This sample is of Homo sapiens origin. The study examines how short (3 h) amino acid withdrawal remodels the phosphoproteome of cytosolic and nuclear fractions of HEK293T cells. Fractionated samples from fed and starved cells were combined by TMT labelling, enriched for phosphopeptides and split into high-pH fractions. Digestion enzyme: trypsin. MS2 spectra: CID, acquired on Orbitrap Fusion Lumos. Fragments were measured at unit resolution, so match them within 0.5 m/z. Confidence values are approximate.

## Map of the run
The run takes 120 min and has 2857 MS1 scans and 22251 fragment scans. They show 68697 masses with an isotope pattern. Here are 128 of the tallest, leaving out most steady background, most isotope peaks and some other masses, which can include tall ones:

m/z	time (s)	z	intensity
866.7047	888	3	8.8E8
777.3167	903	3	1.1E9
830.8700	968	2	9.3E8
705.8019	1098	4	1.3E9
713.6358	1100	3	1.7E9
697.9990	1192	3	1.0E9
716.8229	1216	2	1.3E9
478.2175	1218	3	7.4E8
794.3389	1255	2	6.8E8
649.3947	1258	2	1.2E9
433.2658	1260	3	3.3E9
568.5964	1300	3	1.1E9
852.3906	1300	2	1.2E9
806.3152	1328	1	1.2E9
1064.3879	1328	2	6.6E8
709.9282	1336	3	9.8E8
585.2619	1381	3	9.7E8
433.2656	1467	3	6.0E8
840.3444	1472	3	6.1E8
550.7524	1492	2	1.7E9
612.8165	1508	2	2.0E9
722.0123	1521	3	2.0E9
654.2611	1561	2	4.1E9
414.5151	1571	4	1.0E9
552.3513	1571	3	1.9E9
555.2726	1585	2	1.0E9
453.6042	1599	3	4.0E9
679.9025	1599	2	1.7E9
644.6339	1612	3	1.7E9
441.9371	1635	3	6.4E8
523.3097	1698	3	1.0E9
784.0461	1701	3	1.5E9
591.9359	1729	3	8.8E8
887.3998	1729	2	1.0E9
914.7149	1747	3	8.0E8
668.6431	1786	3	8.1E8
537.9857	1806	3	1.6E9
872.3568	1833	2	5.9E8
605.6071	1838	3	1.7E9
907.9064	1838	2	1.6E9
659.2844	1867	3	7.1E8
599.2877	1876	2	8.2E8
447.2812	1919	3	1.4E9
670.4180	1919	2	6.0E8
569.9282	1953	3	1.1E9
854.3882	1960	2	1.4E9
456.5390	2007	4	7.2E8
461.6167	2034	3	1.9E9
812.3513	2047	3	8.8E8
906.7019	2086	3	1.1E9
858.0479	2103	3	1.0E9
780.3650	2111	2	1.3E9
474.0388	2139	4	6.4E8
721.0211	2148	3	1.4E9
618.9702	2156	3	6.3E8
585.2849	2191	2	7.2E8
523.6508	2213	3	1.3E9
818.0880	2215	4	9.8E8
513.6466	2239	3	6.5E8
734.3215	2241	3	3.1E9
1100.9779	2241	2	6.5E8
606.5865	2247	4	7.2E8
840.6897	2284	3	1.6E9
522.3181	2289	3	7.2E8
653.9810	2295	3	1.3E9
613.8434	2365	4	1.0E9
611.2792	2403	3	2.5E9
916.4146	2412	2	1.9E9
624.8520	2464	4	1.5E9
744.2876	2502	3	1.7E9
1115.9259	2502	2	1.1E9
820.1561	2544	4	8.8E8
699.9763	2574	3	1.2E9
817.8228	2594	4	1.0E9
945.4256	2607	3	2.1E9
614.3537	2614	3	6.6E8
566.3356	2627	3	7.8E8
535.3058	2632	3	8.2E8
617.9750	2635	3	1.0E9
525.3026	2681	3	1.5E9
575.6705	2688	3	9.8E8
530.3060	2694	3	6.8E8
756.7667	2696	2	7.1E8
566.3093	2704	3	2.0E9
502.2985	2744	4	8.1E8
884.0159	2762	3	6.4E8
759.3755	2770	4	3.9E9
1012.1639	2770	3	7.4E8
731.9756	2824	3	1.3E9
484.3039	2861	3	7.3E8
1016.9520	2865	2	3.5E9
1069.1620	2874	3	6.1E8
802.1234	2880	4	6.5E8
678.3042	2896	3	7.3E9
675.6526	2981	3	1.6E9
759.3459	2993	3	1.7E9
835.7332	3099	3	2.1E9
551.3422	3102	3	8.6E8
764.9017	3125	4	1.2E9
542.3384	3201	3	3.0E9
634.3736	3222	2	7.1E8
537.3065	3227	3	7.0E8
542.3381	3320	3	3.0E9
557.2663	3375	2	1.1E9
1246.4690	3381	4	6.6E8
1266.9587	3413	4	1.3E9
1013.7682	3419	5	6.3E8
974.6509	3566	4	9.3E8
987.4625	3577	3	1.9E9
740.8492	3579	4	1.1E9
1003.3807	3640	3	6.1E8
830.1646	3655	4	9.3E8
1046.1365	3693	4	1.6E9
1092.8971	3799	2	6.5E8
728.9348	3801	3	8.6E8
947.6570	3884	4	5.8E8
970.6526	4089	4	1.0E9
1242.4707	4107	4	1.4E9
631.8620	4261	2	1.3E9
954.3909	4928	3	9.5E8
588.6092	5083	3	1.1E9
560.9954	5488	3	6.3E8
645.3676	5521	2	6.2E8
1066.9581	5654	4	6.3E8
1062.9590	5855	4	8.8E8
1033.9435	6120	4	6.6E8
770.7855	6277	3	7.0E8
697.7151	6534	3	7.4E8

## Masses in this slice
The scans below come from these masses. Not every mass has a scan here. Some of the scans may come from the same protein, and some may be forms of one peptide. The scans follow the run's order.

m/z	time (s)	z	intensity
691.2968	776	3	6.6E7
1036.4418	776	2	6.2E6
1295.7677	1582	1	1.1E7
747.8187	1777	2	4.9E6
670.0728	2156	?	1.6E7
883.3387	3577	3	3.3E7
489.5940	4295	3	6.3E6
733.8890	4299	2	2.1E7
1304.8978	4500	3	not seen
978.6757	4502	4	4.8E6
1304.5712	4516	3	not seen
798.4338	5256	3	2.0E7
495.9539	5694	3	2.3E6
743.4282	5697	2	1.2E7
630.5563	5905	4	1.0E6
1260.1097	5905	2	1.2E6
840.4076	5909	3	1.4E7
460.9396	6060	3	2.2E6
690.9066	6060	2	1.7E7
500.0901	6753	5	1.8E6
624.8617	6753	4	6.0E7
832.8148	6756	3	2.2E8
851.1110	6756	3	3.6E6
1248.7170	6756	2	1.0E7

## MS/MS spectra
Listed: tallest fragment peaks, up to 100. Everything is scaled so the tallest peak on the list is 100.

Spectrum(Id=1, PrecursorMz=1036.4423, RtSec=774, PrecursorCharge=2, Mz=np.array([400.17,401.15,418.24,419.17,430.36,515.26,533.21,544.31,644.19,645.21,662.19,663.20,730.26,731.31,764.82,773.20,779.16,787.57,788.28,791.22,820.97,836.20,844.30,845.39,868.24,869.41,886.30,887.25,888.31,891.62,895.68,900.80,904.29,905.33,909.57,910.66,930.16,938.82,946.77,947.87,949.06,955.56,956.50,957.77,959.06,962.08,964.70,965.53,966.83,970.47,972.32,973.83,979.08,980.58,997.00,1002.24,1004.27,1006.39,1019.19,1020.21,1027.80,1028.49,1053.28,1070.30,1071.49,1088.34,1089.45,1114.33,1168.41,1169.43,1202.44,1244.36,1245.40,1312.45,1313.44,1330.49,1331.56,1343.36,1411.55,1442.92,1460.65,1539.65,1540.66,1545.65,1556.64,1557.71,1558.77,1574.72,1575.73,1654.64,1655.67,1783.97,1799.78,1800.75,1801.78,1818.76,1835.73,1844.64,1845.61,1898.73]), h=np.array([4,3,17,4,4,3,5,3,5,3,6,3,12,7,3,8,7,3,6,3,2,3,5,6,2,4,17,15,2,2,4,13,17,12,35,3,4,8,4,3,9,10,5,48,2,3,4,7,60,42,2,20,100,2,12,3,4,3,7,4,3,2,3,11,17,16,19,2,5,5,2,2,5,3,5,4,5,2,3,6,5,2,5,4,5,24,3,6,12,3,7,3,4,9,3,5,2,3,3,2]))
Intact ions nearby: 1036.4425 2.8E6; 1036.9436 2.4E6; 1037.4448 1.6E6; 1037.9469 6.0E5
Peptide call: (+229.16)-AENGERS(+79.97)DLEEDNER [confident]
Protein: Zinc finger CCCH domain-containing protein 15 (ZC3H15, Q8WU90)
Marked peaks:
* 418.24 = y3
* 533.21 = y4
* 662.19 = y5
* 791.22 = y6
* 904.29 = y7
* 430.36 = b2
* 544.31 = b3
* 730.26 = b5
* 1053.28 = b7
* 1539.65 = b11
* 1654.64 = b12
* 400.17 = y3-H2O
* 644.19 = y5-H2O
* 773.20 = y6-H2O
* 1002.24 = y8-NH3
* 1088.34 = y9-H3PO4
* 1244.36 = y10-H3PO4
* 868.24 = b6-H2O
* 869.41 = b6-NH3
* 955.56 = b7-H3PO4
* 1070.30 = b8-H3PO4
* 1312.45 = b10-H3PO4
* 1556.64 = b12-H3PO4
* 1799.78 = b14-H3PO4
* 900.80 = b14-H3PO4++
* 419.17 = y3 iso1
* 663.20 = y5 iso1
* 731.31 = b5 iso1
* 905.33 = y7 iso1
* 956.50 = b7-H3PO4 iso1

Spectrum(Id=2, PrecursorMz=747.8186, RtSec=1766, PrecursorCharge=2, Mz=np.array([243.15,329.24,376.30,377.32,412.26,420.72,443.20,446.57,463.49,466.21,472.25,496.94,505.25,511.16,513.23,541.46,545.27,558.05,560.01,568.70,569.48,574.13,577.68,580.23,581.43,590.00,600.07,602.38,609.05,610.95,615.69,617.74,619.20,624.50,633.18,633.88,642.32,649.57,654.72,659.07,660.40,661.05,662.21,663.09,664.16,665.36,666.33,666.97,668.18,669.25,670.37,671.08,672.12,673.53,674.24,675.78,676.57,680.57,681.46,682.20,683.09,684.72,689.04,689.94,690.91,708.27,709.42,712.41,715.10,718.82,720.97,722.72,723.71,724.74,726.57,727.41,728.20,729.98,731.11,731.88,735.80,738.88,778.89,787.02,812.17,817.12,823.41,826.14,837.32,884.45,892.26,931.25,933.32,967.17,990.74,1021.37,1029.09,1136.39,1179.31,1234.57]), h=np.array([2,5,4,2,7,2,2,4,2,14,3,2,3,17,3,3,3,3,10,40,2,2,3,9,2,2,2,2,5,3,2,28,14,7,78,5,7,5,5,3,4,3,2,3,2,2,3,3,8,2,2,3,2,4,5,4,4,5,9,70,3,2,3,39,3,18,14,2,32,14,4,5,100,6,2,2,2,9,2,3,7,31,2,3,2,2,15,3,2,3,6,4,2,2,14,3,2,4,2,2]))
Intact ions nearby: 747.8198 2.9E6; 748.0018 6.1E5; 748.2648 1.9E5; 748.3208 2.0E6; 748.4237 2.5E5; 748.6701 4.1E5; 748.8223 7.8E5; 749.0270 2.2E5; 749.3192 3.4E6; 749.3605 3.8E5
Peptide call: (+229.16)-VHNQDS(+79.97)EDEL [confident]
Protein: BBSome complex assembly protein BBS10 (BBS10, Q8TAM1)
Marked peaks:
* 376.30 = y3
* 505.25 = y4
* 329.24 = b1
* 466.21 = b2
* 580.23 = b3
* 708.27 = b4
* 823.41 = b5
* 617.74 = b8++
* 682.20 = b9++
* 574.13 = y5-H3PO4
* 689.04 = y6-H3PO4
* 817.12 = y7-H3PO4
* 931.25 = y8-H3PO4
* 892.26 = b6-H3PO4
* 1021.37 = b7-H3PO4
* 511.16 = b7-H3PO4++
* 1136.39 = b8-H3PO4
* 568.70 = b8-H3PO4++
* 633.18 = b9-H3PO4++
* 738.88 = p-H2O++
* 581.43 = b3 iso1

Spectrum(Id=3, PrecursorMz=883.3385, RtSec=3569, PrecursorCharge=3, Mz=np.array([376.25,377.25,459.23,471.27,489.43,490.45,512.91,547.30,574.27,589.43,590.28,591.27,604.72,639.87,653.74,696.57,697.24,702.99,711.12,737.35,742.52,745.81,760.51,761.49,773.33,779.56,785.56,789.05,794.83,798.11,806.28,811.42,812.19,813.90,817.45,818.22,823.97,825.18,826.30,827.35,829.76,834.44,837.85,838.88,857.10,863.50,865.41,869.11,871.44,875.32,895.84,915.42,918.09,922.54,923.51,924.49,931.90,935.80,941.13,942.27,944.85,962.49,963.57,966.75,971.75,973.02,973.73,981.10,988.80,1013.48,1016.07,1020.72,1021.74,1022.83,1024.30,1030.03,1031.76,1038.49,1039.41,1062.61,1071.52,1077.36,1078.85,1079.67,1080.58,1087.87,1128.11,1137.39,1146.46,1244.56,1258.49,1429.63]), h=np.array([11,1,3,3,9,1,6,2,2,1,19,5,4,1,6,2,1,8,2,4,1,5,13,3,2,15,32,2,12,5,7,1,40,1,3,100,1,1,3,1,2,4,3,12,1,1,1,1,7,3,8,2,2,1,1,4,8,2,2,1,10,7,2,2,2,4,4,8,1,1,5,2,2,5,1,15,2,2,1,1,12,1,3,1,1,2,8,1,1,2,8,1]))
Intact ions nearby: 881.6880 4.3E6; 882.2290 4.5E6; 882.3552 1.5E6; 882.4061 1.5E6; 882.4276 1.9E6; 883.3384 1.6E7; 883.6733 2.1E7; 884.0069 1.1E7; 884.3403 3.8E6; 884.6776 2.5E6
Peptide call: unidentified

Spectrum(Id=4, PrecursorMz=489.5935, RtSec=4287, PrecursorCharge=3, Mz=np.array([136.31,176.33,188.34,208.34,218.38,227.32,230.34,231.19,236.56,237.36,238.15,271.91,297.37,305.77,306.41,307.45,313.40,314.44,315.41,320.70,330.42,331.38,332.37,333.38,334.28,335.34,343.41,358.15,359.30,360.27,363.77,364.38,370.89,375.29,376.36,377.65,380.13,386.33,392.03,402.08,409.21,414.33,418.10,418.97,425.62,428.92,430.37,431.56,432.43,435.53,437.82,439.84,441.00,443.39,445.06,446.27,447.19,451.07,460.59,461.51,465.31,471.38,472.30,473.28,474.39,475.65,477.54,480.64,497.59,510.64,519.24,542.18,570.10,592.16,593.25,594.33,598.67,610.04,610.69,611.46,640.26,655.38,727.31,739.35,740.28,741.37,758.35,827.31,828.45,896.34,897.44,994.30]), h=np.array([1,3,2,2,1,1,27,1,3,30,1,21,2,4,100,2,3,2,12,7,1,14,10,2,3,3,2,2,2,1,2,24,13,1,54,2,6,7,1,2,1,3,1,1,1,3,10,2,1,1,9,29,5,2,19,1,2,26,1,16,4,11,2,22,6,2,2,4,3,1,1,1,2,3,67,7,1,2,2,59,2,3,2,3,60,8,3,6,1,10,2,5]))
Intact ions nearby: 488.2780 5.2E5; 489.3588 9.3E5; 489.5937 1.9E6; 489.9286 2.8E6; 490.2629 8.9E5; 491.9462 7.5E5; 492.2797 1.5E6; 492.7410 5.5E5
Peptide call: (+229.16)-SIYFSS(+79.97)PK(+229.16) [confident]
Protein: DNA-3-methyladenine glycosylase (MPG, P29372)
Marked peaks:
* 376.36 = y1
* 473.28 = y2
* 237.36 = y2++
* 320.70 = y3++
* 364.38 = y4++
* 437.82 = y5++
* 430.37 = b2
* 593.25 = b3
* 740.28 = b4
* 370.89 = b4++
* 827.31 = b5
* 414.33 = b5++
* 994.30 = b6
* 271.91 = y3-H3PO4++
* 315.41 = y4-H3PO4++
* 896.34 = b6-H3PO4
* 431.56 = b2 iso1
* 474.39 = y2 iso1
* 594.33 = b3 iso1
* 741.37 = b4 iso1
* 828.45 = b5 iso1
* 897.44 = b6-H3PO4 iso1

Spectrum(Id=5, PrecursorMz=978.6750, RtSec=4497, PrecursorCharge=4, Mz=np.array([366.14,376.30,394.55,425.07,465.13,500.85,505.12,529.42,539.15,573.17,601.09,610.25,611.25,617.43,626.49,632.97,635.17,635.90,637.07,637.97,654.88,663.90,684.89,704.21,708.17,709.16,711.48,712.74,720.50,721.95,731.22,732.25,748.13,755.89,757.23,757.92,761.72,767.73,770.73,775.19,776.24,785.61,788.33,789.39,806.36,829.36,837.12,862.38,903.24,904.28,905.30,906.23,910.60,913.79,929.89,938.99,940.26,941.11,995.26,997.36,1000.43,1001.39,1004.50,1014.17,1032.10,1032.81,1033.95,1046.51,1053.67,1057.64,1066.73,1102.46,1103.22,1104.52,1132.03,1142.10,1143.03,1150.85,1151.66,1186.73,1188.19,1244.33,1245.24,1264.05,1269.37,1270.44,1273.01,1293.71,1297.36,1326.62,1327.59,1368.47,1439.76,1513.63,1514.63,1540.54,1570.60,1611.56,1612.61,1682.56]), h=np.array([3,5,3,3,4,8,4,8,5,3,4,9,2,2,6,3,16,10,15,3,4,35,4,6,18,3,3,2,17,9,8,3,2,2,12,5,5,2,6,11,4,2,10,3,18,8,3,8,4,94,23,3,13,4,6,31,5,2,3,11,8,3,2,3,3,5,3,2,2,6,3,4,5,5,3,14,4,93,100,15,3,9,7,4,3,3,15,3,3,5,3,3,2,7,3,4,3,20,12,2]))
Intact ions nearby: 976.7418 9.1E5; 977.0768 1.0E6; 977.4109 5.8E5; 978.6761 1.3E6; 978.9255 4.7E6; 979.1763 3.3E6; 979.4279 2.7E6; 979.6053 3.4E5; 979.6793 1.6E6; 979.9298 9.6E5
Peptide call: (+229.16)-GGGGDMAEPS(+79.97)EAGDAPPDDGPPGELGPDGPDGPEEK(+229.16) [confident]
Protein: U1 small nuclear ribonucleoprotein 70 kDa (SNRNP70, P08621)
Marked peaks:
* 376.30 = y1
* 505.12 = y2
* 731.22 = y4
* 788.33 = y5
* 1000.43 = y7
* 500.85 = y7++
* 529.42 = y8++
* 635.17 = y10++
* 1326.62 = y11
* 663.90 = y11++
* 1439.76 = y12
* 720.50 = y12++
* 910.60 = y16++
* 938.99 = y17++
* 1102.46 = y20++
* 1150.85 = y21++
* 1186.73 = y22++
* 573.17 = b5
* 704.21 = b6
* 775.19 = b7
* 904.28 = b8
* 1297.36 = b11
* 1368.47 = b12
* 1540.54 = b14
* 1611.56 = b15
* 1142.10 = y21-H2O++
* 721.95 = b14-H3PO4++
* 757.23 = b7-H2O or b15-H3PO4++
* 1244.33 = y23++ or b25-H3PO4++
* 1273.01 = b26-H3PO4++ or y24++
* 732.25 = y4 iso1
* 776.24 = b7 iso1
* 789.39 = y5 iso1
* 905.30 = b8 iso1
* 1612.61 = b15 iso1

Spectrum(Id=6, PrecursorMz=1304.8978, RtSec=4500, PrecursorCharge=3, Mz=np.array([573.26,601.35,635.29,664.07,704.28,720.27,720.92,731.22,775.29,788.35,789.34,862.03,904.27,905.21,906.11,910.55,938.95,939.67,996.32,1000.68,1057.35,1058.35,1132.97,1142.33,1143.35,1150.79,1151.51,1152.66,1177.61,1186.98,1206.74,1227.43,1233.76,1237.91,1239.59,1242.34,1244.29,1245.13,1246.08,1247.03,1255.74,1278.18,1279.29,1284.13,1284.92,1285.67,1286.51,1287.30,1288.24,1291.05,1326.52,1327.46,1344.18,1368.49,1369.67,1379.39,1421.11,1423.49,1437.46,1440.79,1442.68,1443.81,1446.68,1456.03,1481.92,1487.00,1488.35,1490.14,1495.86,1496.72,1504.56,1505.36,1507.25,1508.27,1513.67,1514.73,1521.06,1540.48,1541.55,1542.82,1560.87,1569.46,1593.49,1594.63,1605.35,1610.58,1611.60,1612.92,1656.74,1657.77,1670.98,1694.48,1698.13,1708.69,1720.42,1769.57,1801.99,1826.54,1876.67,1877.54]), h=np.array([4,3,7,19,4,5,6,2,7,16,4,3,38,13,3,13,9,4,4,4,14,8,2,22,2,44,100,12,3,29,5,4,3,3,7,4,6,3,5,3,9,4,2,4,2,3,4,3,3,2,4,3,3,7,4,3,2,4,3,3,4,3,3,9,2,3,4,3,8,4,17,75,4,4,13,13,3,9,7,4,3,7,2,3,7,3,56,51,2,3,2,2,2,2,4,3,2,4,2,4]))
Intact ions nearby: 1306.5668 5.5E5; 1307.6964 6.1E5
Peptide call: (+229.16)-GGGGDMAEPS(+79.97)EAGDAPPDDGPPGELGPDGPDGPEEK(+229.16) via the M+1 peak [confident]
Protein: U1 small nuclear ribonucleoprotein 70 kDa (SNRNP70, P08621)
Marked peaks:
* 731.22 = y4
* 788.35 = y5
* 1057.35 = y8
* 1326.52 = y11
* 910.55 = y16++
* 938.95 = y17++
* 1151.51 = y21++
* 1186.98 = y22++
* 1504.56 = y28++
* 573.26 = b5
* 704.28 = b6
* 775.29 = b7
* 904.27 = b8
* 1368.49 = b12
* 1540.48 = b14
* 1611.60 = b15
* 1708.69 = b16
* 1505.36 = b30++
* 1593.49 = b15-H2O
* 1610.58 = b16-H3PO4
* 664.07 = y11++ or b13-H3PO4++
* 1142.33 = y21-H2O++ or y21-NH3++
* 1456.03 = y27++ or b30-H3PO4++
* 1513.67 = b31-H3PO4++ or b15-H3PO4
* 789.34 = y5 iso1
* 905.21 = b8 iso1
* 1058.35 = y8 iso1
* 1369.67 = b12 iso1
* 1541.55 = b14 iso1

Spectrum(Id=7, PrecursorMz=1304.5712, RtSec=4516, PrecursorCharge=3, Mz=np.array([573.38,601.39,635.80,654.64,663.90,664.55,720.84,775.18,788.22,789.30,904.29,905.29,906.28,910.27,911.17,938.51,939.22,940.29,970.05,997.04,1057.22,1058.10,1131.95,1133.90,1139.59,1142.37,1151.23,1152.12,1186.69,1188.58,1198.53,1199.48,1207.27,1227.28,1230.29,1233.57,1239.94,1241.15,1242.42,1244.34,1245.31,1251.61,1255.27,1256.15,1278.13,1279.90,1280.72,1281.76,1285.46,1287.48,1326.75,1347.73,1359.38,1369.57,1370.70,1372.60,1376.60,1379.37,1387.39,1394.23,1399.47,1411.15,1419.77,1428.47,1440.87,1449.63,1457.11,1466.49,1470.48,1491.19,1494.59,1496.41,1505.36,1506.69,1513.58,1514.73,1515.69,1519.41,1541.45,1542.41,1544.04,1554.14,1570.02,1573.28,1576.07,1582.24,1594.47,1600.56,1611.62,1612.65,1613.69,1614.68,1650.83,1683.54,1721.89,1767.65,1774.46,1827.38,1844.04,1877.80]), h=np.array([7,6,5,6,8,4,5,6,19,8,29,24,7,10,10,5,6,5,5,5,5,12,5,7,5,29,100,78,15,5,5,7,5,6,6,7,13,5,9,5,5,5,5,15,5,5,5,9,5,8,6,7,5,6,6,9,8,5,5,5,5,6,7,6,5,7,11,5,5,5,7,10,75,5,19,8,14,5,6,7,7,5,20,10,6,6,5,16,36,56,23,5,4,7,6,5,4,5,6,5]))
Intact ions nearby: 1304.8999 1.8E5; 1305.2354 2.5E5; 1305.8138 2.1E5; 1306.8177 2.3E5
The same neutral mass as scan 5, in a different charge state and at about the same time. The peaks in common include scan 5's b5, b7, b8, b15, y5, y16++, y21++ and y22++.
Peptide call: (+229.16)-GGGGDMAEPS(+79.97)EAGDAPPDDGPPGELGPDGPDGPEEK(+229.16) [probable]
Protein: U1 small nuclear ribonucleoprotein 70 kDa (SNRNP70, P08621)
Marked peaks:
* 788.22 = y5
* 910.27 = y16++
* 1151.23 = y21++
* 1186.69 = y22++
* 1372.60 = y26++
* 573.38 = b5
* 775.18 = b7
* 904.29 = b8
* 1611.62 = b15
* 1505.36 = b30++
* 1251.61 = y10-H2O
* 1199.48 = b11-H3PO4
* 1142.37 = y21-H2O++ or y21-NH3++
* 1513.58 = b15-H3PO4 or b31-H3PO4++
* 789.30 = y5 iso1

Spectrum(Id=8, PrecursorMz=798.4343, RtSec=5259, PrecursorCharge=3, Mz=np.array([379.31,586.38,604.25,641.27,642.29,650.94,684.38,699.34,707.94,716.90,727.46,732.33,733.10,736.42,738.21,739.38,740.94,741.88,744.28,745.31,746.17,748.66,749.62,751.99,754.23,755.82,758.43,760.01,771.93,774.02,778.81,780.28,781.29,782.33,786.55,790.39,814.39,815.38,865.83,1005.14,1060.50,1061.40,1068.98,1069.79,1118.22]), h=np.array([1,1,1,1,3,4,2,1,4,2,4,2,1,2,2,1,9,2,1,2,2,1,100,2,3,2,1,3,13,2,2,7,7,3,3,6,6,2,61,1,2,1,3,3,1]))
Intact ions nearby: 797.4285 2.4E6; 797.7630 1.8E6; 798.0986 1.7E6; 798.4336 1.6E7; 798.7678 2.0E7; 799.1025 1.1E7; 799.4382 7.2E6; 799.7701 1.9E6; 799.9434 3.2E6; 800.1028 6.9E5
Peptide call: (+229.16)-GLSLVDK(+229.16)ENTPPALS(+79.97)GTR [possible] or (+229.16)-GLSLVDK(+229.16)ENT(+79.97)PPALSGTR [possible] or (+229.16)-GLSLVDK(+229.16)ENTPPALSGT(+79.97)R [unlikely]
Protein: Ribonucleoside-diphosphate reductase subunit M2 (RRM2, P31350)
Marked peaks under the best match:
* 684.38 = y6
* 781.29 = y7
* 790.39 = y12++
* 814.39 = b6
* 650.94 = b8++
* 707.94 = b9++
* 780.28 = y8-H3PO4
* 749.62 = b10-H2O++
* 782.33 = y7 iso1
* 815.38 = b6 iso1

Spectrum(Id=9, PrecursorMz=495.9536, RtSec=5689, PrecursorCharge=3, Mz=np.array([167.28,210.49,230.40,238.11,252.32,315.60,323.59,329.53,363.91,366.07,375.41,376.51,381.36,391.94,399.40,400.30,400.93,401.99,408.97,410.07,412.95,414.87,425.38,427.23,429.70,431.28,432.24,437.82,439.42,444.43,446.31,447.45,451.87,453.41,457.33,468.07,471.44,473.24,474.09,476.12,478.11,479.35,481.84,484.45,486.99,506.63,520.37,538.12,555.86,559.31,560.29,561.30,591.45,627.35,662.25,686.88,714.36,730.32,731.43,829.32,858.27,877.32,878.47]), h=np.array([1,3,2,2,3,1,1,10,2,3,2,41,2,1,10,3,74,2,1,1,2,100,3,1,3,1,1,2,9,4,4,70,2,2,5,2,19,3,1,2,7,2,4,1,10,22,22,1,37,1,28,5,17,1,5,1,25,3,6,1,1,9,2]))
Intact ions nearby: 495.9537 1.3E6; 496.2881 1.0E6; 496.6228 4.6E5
Peptide call: (+229.16)-TLFAS(+79.97)PLAK(+229.16) [confident]
Protein: Nuclear envelope pore membrane protein POM 121 (POM121, Q96HA1)
Marked peaks:
* 376.51 = y1
* 447.45 = y2
* 560.29 = y3
* 329.53 = y4++
* 444.43 = b2
* 591.45 = b3
* 520.37 = b7++
* 555.86 = b8++
* 363.91 = y5-H3PO4++
* 399.40 = y6-H3PO4++
* 439.42 = y6-H2O++
* 731.43 = b5-H3PO4
* 414.87 = b6-H3PO4++
* 471.44 = b7-H3PO4++
* 561.30 = y3 iso1

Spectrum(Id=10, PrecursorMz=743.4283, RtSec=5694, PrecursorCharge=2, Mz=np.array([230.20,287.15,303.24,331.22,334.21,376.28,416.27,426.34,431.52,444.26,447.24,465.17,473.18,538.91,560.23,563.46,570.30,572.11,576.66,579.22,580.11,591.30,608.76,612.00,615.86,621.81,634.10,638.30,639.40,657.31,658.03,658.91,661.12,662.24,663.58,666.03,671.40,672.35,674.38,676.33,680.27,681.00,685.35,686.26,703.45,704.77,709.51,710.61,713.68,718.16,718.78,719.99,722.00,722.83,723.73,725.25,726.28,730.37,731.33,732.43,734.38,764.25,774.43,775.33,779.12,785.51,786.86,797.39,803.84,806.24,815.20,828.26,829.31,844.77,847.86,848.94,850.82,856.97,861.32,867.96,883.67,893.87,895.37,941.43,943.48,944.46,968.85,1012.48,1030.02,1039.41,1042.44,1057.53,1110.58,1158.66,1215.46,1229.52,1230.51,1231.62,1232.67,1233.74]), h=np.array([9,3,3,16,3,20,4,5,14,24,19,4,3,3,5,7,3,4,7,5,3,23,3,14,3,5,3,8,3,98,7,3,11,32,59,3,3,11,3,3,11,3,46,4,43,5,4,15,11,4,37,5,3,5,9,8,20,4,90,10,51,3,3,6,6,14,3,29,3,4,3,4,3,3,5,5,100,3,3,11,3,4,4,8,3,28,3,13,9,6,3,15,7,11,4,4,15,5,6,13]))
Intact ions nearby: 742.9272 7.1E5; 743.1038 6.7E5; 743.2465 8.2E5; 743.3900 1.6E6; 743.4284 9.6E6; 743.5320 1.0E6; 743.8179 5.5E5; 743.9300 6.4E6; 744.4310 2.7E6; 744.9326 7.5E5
Same neutral mass as scan 9, at another charge and at about the same time. Shared peaks include that scan's b2, b3, y1, y2 and y3.
Peptide call: (+229.16)-TLFAS(+79.97)PLAK(+229.16) [confident]
Protein: Nuclear envelope pore membrane protein POM 121 (POM121, Q96HA1)
Marked peaks:
* 376.28 = y1
* 447.24 = y2
* 560.23 = y3
* 657.31 = y4
* 895.37 = y6
* 1042.44 = y7
* 331.22 = b1
* 444.26 = b2
* 591.30 = b3
* 662.24 = b4
* 1039.41 = b7
* 1110.58 = b8
* 726.28 = y5-H3PO4
* 797.39 = y6-H3PO4
* 944.46 = y7-H3PO4
* 1057.53 = y8-H3PO4
* 426.34 = b2-H2O
* 731.33 = b5-H3PO4
* 941.43 = b7-H3PO4
* 1012.48 = b8-H3PO4
* 303.24 = a1
* 416.27 = a2
* 563.46 = a3
* 734.38 = p-H2O++
* 732.43 = b5-H3PO4 iso1

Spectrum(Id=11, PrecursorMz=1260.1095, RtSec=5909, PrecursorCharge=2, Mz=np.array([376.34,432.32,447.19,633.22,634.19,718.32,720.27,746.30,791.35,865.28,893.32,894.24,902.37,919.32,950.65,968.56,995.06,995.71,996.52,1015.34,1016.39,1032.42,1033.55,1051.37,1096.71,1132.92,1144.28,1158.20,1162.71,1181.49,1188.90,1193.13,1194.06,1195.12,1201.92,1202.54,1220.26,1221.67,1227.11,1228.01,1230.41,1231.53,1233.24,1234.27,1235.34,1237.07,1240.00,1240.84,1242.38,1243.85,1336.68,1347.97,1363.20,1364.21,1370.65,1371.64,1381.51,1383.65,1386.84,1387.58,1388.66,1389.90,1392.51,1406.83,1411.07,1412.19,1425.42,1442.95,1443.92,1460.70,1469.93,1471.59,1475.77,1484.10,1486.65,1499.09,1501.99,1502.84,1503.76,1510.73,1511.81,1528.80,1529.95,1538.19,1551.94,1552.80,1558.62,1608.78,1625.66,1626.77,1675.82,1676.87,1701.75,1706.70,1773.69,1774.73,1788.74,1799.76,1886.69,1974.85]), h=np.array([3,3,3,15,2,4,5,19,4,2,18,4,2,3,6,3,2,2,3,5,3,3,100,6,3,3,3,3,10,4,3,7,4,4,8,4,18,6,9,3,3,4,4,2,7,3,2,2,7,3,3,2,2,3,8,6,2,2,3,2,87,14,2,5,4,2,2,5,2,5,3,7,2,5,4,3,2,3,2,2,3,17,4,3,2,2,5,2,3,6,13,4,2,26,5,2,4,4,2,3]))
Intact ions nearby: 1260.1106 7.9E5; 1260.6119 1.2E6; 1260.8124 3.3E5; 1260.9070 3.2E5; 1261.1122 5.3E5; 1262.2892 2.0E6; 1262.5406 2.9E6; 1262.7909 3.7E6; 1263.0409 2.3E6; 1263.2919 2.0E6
Peptide call: (+229.16)-MASNIFGT(+79.97)PEENQASWAK(+229.16) [confident]
Protein: Jupiter microtubule associated homolog 1 (JPT1, Q9UK76)
Marked peaks:
* 376.34 = y1
* 447.19 = y2
* 720.27 = y4
* 791.35 = y5
* 919.32 = y6
* 1162.71 = y8
* 1388.66 = y10
* 1626.77 = y12
* 1773.69 = y13
* 432.32 = b2
* 746.30 = b5
* 893.32 = b6
* 1486.65 = b11
* 1799.76 = b14
* 902.37 = y6-NH3
* 1370.65 = y10-H2O
* 1471.59 = y11-H3PO4
* 1528.80 = y12-H3PO4
* 1608.78 = y12-H2O
* 1675.82 = y13-H3PO4
* 1502.84 = b12-H3PO4
* 1701.75 = b14-H3PO4
* 1974.85 = b16-H3PO4
* 718.32 = a5
* 633.22 = b4 or y3
* 1033.55 = y7 or b8-H3PO4
* 894.24 = b6 iso1
* 1503.76 = b12-H3PO4 iso1
* 1529.95 = y12-H3PO4 iso1
* 1676.87 = y13-H3PO4 iso1
* 1774.73 = y13 iso1

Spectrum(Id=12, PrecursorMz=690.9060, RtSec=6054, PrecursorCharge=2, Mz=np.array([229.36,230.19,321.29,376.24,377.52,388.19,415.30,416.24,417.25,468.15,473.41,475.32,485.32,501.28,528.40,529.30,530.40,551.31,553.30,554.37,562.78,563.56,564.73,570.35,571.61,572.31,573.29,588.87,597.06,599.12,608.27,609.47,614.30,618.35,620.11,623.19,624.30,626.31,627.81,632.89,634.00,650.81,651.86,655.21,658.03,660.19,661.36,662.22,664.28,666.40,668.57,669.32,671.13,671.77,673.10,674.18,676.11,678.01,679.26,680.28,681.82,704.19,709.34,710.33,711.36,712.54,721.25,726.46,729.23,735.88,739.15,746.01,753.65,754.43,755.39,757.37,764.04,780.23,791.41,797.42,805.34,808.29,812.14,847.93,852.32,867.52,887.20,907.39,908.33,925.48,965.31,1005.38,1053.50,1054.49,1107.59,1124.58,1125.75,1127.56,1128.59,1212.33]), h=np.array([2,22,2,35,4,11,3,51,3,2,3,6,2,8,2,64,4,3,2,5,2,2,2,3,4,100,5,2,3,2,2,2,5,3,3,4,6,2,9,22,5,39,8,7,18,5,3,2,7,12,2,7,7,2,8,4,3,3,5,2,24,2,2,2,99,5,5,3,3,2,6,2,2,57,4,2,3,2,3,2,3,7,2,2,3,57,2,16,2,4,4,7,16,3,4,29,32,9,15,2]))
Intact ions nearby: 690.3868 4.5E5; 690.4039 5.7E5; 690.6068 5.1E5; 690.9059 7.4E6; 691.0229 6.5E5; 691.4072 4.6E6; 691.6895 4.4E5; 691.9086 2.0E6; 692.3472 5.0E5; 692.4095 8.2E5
Peptide call: (+229.16)-WLIS(+79.97)PVK(+229.16) [confident]
Protein: Holliday junction recognition protein (HJURP, Q8NCD3)
Marked peaks:
* 376.24 = y1
* 475.32 = y2
* 572.31 = y3
* 852.32 = y5
* 416.24 = b1
* 529.30 = b2
* 1005.38 = b6
* 554.37 = y3-H2O
* 754.43 = y5-H3PO4
* 867.52 = y6-H3PO4
* 624.30 = b3-H2O
* 711.36 = b4-H3PO4
* 791.41 = b4-H2O
* 907.39 = b6-H3PO4
* 388.19 = a1
* 501.28 = a2
* 681.82 = p-H2O++
* 417.25 = b1 iso1
* 530.40 = b2 iso1
* 573.29 = y3 iso1
* 712.54 = b4-H3PO4 iso1
* 755.39 = y5-H3PO4 iso1
* 908.33 = b6-H3PO4 iso1

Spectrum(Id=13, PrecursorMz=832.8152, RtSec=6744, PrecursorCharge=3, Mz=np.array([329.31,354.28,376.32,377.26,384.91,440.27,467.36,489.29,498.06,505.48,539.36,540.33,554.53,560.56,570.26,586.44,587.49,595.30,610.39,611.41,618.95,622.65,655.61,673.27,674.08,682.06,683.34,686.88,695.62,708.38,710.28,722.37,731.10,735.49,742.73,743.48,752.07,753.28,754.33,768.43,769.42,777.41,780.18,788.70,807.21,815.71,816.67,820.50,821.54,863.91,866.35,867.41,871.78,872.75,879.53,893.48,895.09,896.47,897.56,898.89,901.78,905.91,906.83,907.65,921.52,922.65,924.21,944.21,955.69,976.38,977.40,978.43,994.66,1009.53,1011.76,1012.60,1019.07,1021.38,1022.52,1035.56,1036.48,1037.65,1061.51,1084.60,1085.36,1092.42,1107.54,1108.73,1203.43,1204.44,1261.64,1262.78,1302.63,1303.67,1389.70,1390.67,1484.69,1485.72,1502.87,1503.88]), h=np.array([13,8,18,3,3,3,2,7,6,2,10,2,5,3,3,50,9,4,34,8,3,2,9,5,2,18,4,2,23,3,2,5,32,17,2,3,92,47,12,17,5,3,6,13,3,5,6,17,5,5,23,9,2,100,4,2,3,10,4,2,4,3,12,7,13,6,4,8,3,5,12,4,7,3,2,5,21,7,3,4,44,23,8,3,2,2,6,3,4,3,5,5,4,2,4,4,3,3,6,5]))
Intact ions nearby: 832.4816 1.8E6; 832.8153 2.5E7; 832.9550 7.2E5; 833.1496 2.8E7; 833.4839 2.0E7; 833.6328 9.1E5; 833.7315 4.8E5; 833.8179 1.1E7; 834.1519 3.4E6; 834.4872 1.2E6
Peptide call: (+229.16)-VPLAPITDPQQLQLS(+79.97)PLK(+229.16) [confident]
Protein: Ribonucleoside-diphosphate reductase subunit M2 (RRM2, P31350)
Marked peaks:
* 376.32 = y1
* 489.29 = y2
* 586.44 = y3
* 866.35 = y5
* 994.66 = y6
* 1107.54 = y7
* 731.10 = y10++
* 788.70 = y11++
* 944.21 = y14++
* 1084.60 = y17++
* 329.31 = b1
* 539.36 = b3
* 610.39 = b4
* 354.28 = b5++
* 820.50 = b6
* 921.52 = b7
* 1261.64 = b10
* 1389.70 = b11
* 695.62 = b11++
* 1502.87 = b12
* 752.07 = b12++
* 872.75 = b14++
* 735.49 = y4-H2O
* 768.43 = y5-H3PO4
* 896.47 = y6-H3PO4
* 977.40 = y6-NH3
* 1009.53 = y7-H3PO4
* 906.83 = b15-H3PO4++
* 682.06 = y10-H3PO4++ or y9++
* 1036.48 = b8 or y16++
* 540.33 = b3 iso1
* 587.49 = y3 iso1
* 611.41 = b4 iso1
* 769.42 = y5-H3PO4 iso1
* 821.54 = b6 iso1
* 867.41 = y5 iso1
* 897.56 = y6-H3PO4 iso1
* 922.65 = b7 iso1
* 978.43 = y6-NH3 iso1
* 1108.73 = y7 iso1
* 1262.78 = b10 iso1
* 1390.67 = b11 iso1
* 1503.88 = b12 iso1

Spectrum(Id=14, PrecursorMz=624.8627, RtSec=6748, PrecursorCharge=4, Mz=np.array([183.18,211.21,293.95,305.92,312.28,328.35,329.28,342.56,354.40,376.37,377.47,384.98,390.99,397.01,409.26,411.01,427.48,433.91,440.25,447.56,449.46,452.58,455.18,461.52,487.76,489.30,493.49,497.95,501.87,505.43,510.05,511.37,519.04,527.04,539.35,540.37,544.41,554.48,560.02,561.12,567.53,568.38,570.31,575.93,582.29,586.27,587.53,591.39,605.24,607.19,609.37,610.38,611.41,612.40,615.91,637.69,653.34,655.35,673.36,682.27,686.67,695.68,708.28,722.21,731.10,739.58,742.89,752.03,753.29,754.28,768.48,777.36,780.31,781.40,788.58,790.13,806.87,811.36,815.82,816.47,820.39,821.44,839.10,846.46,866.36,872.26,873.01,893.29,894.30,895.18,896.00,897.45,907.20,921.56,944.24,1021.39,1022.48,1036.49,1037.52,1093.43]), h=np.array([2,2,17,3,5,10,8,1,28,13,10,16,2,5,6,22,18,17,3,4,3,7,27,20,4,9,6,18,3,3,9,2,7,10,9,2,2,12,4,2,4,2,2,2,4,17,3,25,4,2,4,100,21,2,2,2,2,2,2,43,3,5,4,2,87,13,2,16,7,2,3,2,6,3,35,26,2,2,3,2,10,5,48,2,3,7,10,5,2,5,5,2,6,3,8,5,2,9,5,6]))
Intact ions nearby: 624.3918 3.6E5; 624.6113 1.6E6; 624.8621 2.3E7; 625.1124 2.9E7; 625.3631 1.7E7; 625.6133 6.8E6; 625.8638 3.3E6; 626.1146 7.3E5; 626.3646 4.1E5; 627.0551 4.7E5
Same neutral mass as scan 13, in a different charge state and at about the same time. The peaks in common include that scan's b14++, y1, y2, y3, y5, y10++, y11++ and y14++.
Peptide call: (+229.16)-VPLAPITDPQQLQLS(+79.97)PLK(+229.16) [confident]
Protein: Ribonucleoside-diphosphate reductase subunit M2 (RRM2, P31350)
Marked peaks:
* 376.37 = y1
* 489.30 = y2
* 586.27 = y3
* 293.95 = y3++
* 753.29 = y4
* 866.36 = y5
* 433.91 = y5++
* 497.95 = y6++
* 554.48 = y7++
* 682.27 = y9++
* 731.10 = y10++
* 788.58 = y11++
* 839.10 = y12++
* 944.24 = y14++
* 539.35 = b3
* 610.38 = b4
* 354.40 = b5++
* 820.39 = b6
* 921.56 = b7
* 1036.49 = b8
* 752.03 = b12++
* 873.01 = b14++
* 655.35 = y4-H3PO4
* 328.35 = y4-H3PO4++
* 768.48 = y5-H3PO4
* 384.98 = y5-H3PO4++
* 505.43 = y7-H3PO4++
* 739.58 = y11-H3PO4++
* 790.13 = y12-H3PO4++
* 540.37 = b3 iso1
* 611.41 = b4 iso1
* 754.28 = y4 iso1
* 821.44 = b6 iso1
* 1037.52 = b8 iso1

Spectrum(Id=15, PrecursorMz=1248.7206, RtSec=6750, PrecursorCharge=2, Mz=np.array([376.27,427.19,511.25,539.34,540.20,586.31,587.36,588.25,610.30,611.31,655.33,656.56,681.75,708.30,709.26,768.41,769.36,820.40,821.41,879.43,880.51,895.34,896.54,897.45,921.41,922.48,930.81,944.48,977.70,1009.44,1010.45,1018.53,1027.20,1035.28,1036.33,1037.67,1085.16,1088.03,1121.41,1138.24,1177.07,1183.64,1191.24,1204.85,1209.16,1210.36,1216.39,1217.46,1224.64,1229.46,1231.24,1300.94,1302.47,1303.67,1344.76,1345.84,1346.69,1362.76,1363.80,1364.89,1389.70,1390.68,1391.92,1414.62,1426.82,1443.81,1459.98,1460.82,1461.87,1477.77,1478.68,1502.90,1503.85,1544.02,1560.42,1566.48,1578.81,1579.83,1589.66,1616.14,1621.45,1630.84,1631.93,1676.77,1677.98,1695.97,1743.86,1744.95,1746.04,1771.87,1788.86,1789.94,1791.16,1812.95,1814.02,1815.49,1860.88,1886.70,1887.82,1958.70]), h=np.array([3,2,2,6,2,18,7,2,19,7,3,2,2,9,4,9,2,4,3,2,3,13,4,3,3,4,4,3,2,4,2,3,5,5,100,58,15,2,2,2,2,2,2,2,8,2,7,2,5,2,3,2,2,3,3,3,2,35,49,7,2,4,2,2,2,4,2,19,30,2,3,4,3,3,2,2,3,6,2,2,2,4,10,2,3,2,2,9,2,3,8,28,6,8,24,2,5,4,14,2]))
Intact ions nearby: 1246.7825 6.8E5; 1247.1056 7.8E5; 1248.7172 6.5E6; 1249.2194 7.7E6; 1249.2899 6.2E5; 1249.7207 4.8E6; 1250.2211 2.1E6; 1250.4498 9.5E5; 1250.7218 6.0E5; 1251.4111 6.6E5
The same neutral mass as scan 13, at another charge and at about the same time. Recurring here: scan 13's b3, b4, b6, b7, b11, b12, y1 and y3.
Peptide call: (+229.16)-VPLAPITDPQQLQLS(+79.97)PLK(+229.16) [probable]
Protein: Ribonucleoside-diphosphate reductase subunit M2 (RRM2, P31350)
Marked peaks:
* 376.27 = y1
* 586.31 = y3
* 1363.80 = y9
* 1460.82 = y10
* 1789.94 = y13
* 539.34 = b3
* 610.30 = b4
* 820.40 = b6
* 921.41 = b7
* 1389.70 = b11
* 1502.90 = b12
* 1630.84 = b13
* 655.33 = y4-H3PO4
* 768.41 = y5-H3PO4
* 1009.44 = y7-H3PO4
* 1362.76 = y10-H3PO4
* 1443.81 = y10-NH3
* 1477.77 = y11-H3PO4
* 1578.81 = y12-H3PO4
* 1771.87 = y13-H2O
* 1788.86 = y14-H3PO4
* 1018.53 = b8-H2O
* 1812.95 = b15-H3PO4
* 511.25 = a3
* 895.34 = y13++ or y14-H3PO4++
* 1036.33 = y16++ or b8
* 540.20 = b3 iso1
* 587.36 = y3 iso1
* 611.31 = b4 iso1
* 769.36 = y5-H3PO4 iso1
* 1010.45 = y7-H3PO4 iso1
* 1364.89 = y9 iso1
* 1503.85 = b12 iso1

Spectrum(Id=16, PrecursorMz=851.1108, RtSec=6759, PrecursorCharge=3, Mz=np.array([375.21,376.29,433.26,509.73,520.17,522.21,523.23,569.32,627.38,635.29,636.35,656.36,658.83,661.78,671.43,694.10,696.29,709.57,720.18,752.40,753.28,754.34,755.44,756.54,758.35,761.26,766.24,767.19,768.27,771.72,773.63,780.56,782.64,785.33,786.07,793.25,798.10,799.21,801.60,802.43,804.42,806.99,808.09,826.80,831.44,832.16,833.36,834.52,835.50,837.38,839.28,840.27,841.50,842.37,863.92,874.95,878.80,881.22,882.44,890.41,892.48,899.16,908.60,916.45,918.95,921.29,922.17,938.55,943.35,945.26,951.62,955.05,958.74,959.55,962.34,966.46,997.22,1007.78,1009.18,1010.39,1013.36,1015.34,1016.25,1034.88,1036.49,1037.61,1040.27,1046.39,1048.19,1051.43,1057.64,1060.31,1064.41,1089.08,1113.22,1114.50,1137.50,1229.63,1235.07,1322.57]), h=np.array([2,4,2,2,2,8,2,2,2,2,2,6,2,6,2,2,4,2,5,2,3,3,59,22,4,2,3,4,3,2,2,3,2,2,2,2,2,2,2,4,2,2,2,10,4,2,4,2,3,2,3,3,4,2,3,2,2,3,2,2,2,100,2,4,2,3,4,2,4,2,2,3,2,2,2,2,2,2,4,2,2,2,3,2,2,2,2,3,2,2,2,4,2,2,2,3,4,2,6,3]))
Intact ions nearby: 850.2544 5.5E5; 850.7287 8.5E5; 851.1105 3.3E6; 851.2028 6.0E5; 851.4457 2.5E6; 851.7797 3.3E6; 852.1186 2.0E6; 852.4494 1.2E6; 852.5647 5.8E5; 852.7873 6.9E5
Peptide call: (+229.16)-TIVLVPS(+79.97)PLGQQQDMIFEAR [confident]
Protein: Sperm-associated antigen 5 (SPAG5, Q96R06)
Marked peaks:
* 522.21 = y4
* 635.29 = y5
* 766.24 = y6
* 1137.50 = y9
* 1322.57 = y11
* 661.78 = y11++
* 899.16 = y15++
* 656.36 = b4
* 755.44 = b5
* 826.80 = b13-H2O++
* 966.46 = b16-H3PO4++
* 523.23 = y4 iso1
* 756.54 = b5 iso1

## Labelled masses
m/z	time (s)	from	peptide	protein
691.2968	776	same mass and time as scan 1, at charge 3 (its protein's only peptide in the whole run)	(+229.16)-AENGERS(+79.97)DLEEDNER	ZC3H15 (rests on one peptide)
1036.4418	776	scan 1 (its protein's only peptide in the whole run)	(+229.16)-AENGERS(+79.97)DLEEDNER	ZC3H15 (rests on one peptide)
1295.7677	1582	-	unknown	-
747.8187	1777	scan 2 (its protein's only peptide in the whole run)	(+229.16)-VHNQDS(+79.97)EDEL	BBS10 (rests on one peptide)
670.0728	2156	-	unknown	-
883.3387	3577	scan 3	unknown	-
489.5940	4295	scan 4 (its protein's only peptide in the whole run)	(+229.16)-SIYFSS(+79.97)PK(+229.16)	MPG (rests on one peptide)
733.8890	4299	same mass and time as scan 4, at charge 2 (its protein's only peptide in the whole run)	(+229.16)-SIYFSS(+79.97)PK(+229.16)	MPG (rests on one peptide)
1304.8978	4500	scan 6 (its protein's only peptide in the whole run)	(+229.16)-GGGGDMAEPS(+79.97)EAGDAPPDDGPPGELGPDGPDGPEEK(+229.16) via the M+1 peak	SNRNP70 (rests on one peptide)
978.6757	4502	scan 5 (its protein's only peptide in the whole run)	(+229.16)-GGGGDMAEPS(+79.97)EAGDAPPDDGPPGELGPDGPDGPEEK(+229.16)	SNRNP70 (rests on one peptide)
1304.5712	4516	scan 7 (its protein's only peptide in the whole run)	(+229.16)-GGGGDMAEPS(+79.97)EAGDAPPDDGPPGELGPDGPDGPEEK(+229.16)	SNRNP70 (rests on one peptide)
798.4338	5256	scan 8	(+229.16)-GLSLVDK(+229.16)ENTPPALS(+79.97)GTR (site uncertain)	RRM2
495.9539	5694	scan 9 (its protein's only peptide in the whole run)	(+229.16)-TLFAS(+79.97)PLAK(+229.16)	POM121 (rests on one peptide)
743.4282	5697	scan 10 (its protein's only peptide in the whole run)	(+229.16)-TLFAS(+79.97)PLAK(+229.16)	POM121 (rests on one peptide)
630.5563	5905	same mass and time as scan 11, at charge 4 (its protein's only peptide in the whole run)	(+229.16)-MASNIFGT(+79.97)PEENQASWAK(+229.16)	JPT1 (rests on one peptide)
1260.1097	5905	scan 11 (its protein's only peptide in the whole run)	(+229.16)-MASNIFGT(+79.97)PEENQASWAK(+229.16)	JPT1 (rests on one peptide)
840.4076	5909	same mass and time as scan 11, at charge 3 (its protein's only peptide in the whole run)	(+229.16)-MASNIFGT(+79.97)PEENQASWAK(+229.16)	JPT1 (rests on one peptide)
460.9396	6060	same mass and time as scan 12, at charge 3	(+229.16)-WLIS(+79.97)PVK(+229.16)	HJURP
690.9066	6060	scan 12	(+229.16)-WLIS(+79.97)PVK(+229.16)	HJURP
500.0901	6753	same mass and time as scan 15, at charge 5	(+229.16)-VPLAPITDPQQLQLS(+79.97)PLK(+229.16)	RRM2
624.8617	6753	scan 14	(+229.16)-VPLAPITDPQQLQLS(+79.97)PLK(+229.16)	RRM2
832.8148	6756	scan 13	(+229.16)-VPLAPITDPQQLQLS(+79.97)PLK(+229.16)	RRM2
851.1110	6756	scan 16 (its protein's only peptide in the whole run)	(+229.16)-TIVLVPS(+79.97)PLGQQQDMIFEAR	SPAG5 (rests on one peptide)
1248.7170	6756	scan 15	(+229.16)-VPLAPITDPQQLQLS(+79.97)PLK(+229.16)	RRM2

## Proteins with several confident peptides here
- Scans 8, 13, 14 and 15: 2 peptides of Ribonucleoside-diphosphate reductase subunit M2 (RRM2, P31350). These scans cover residues 6-41 of its 389 residues.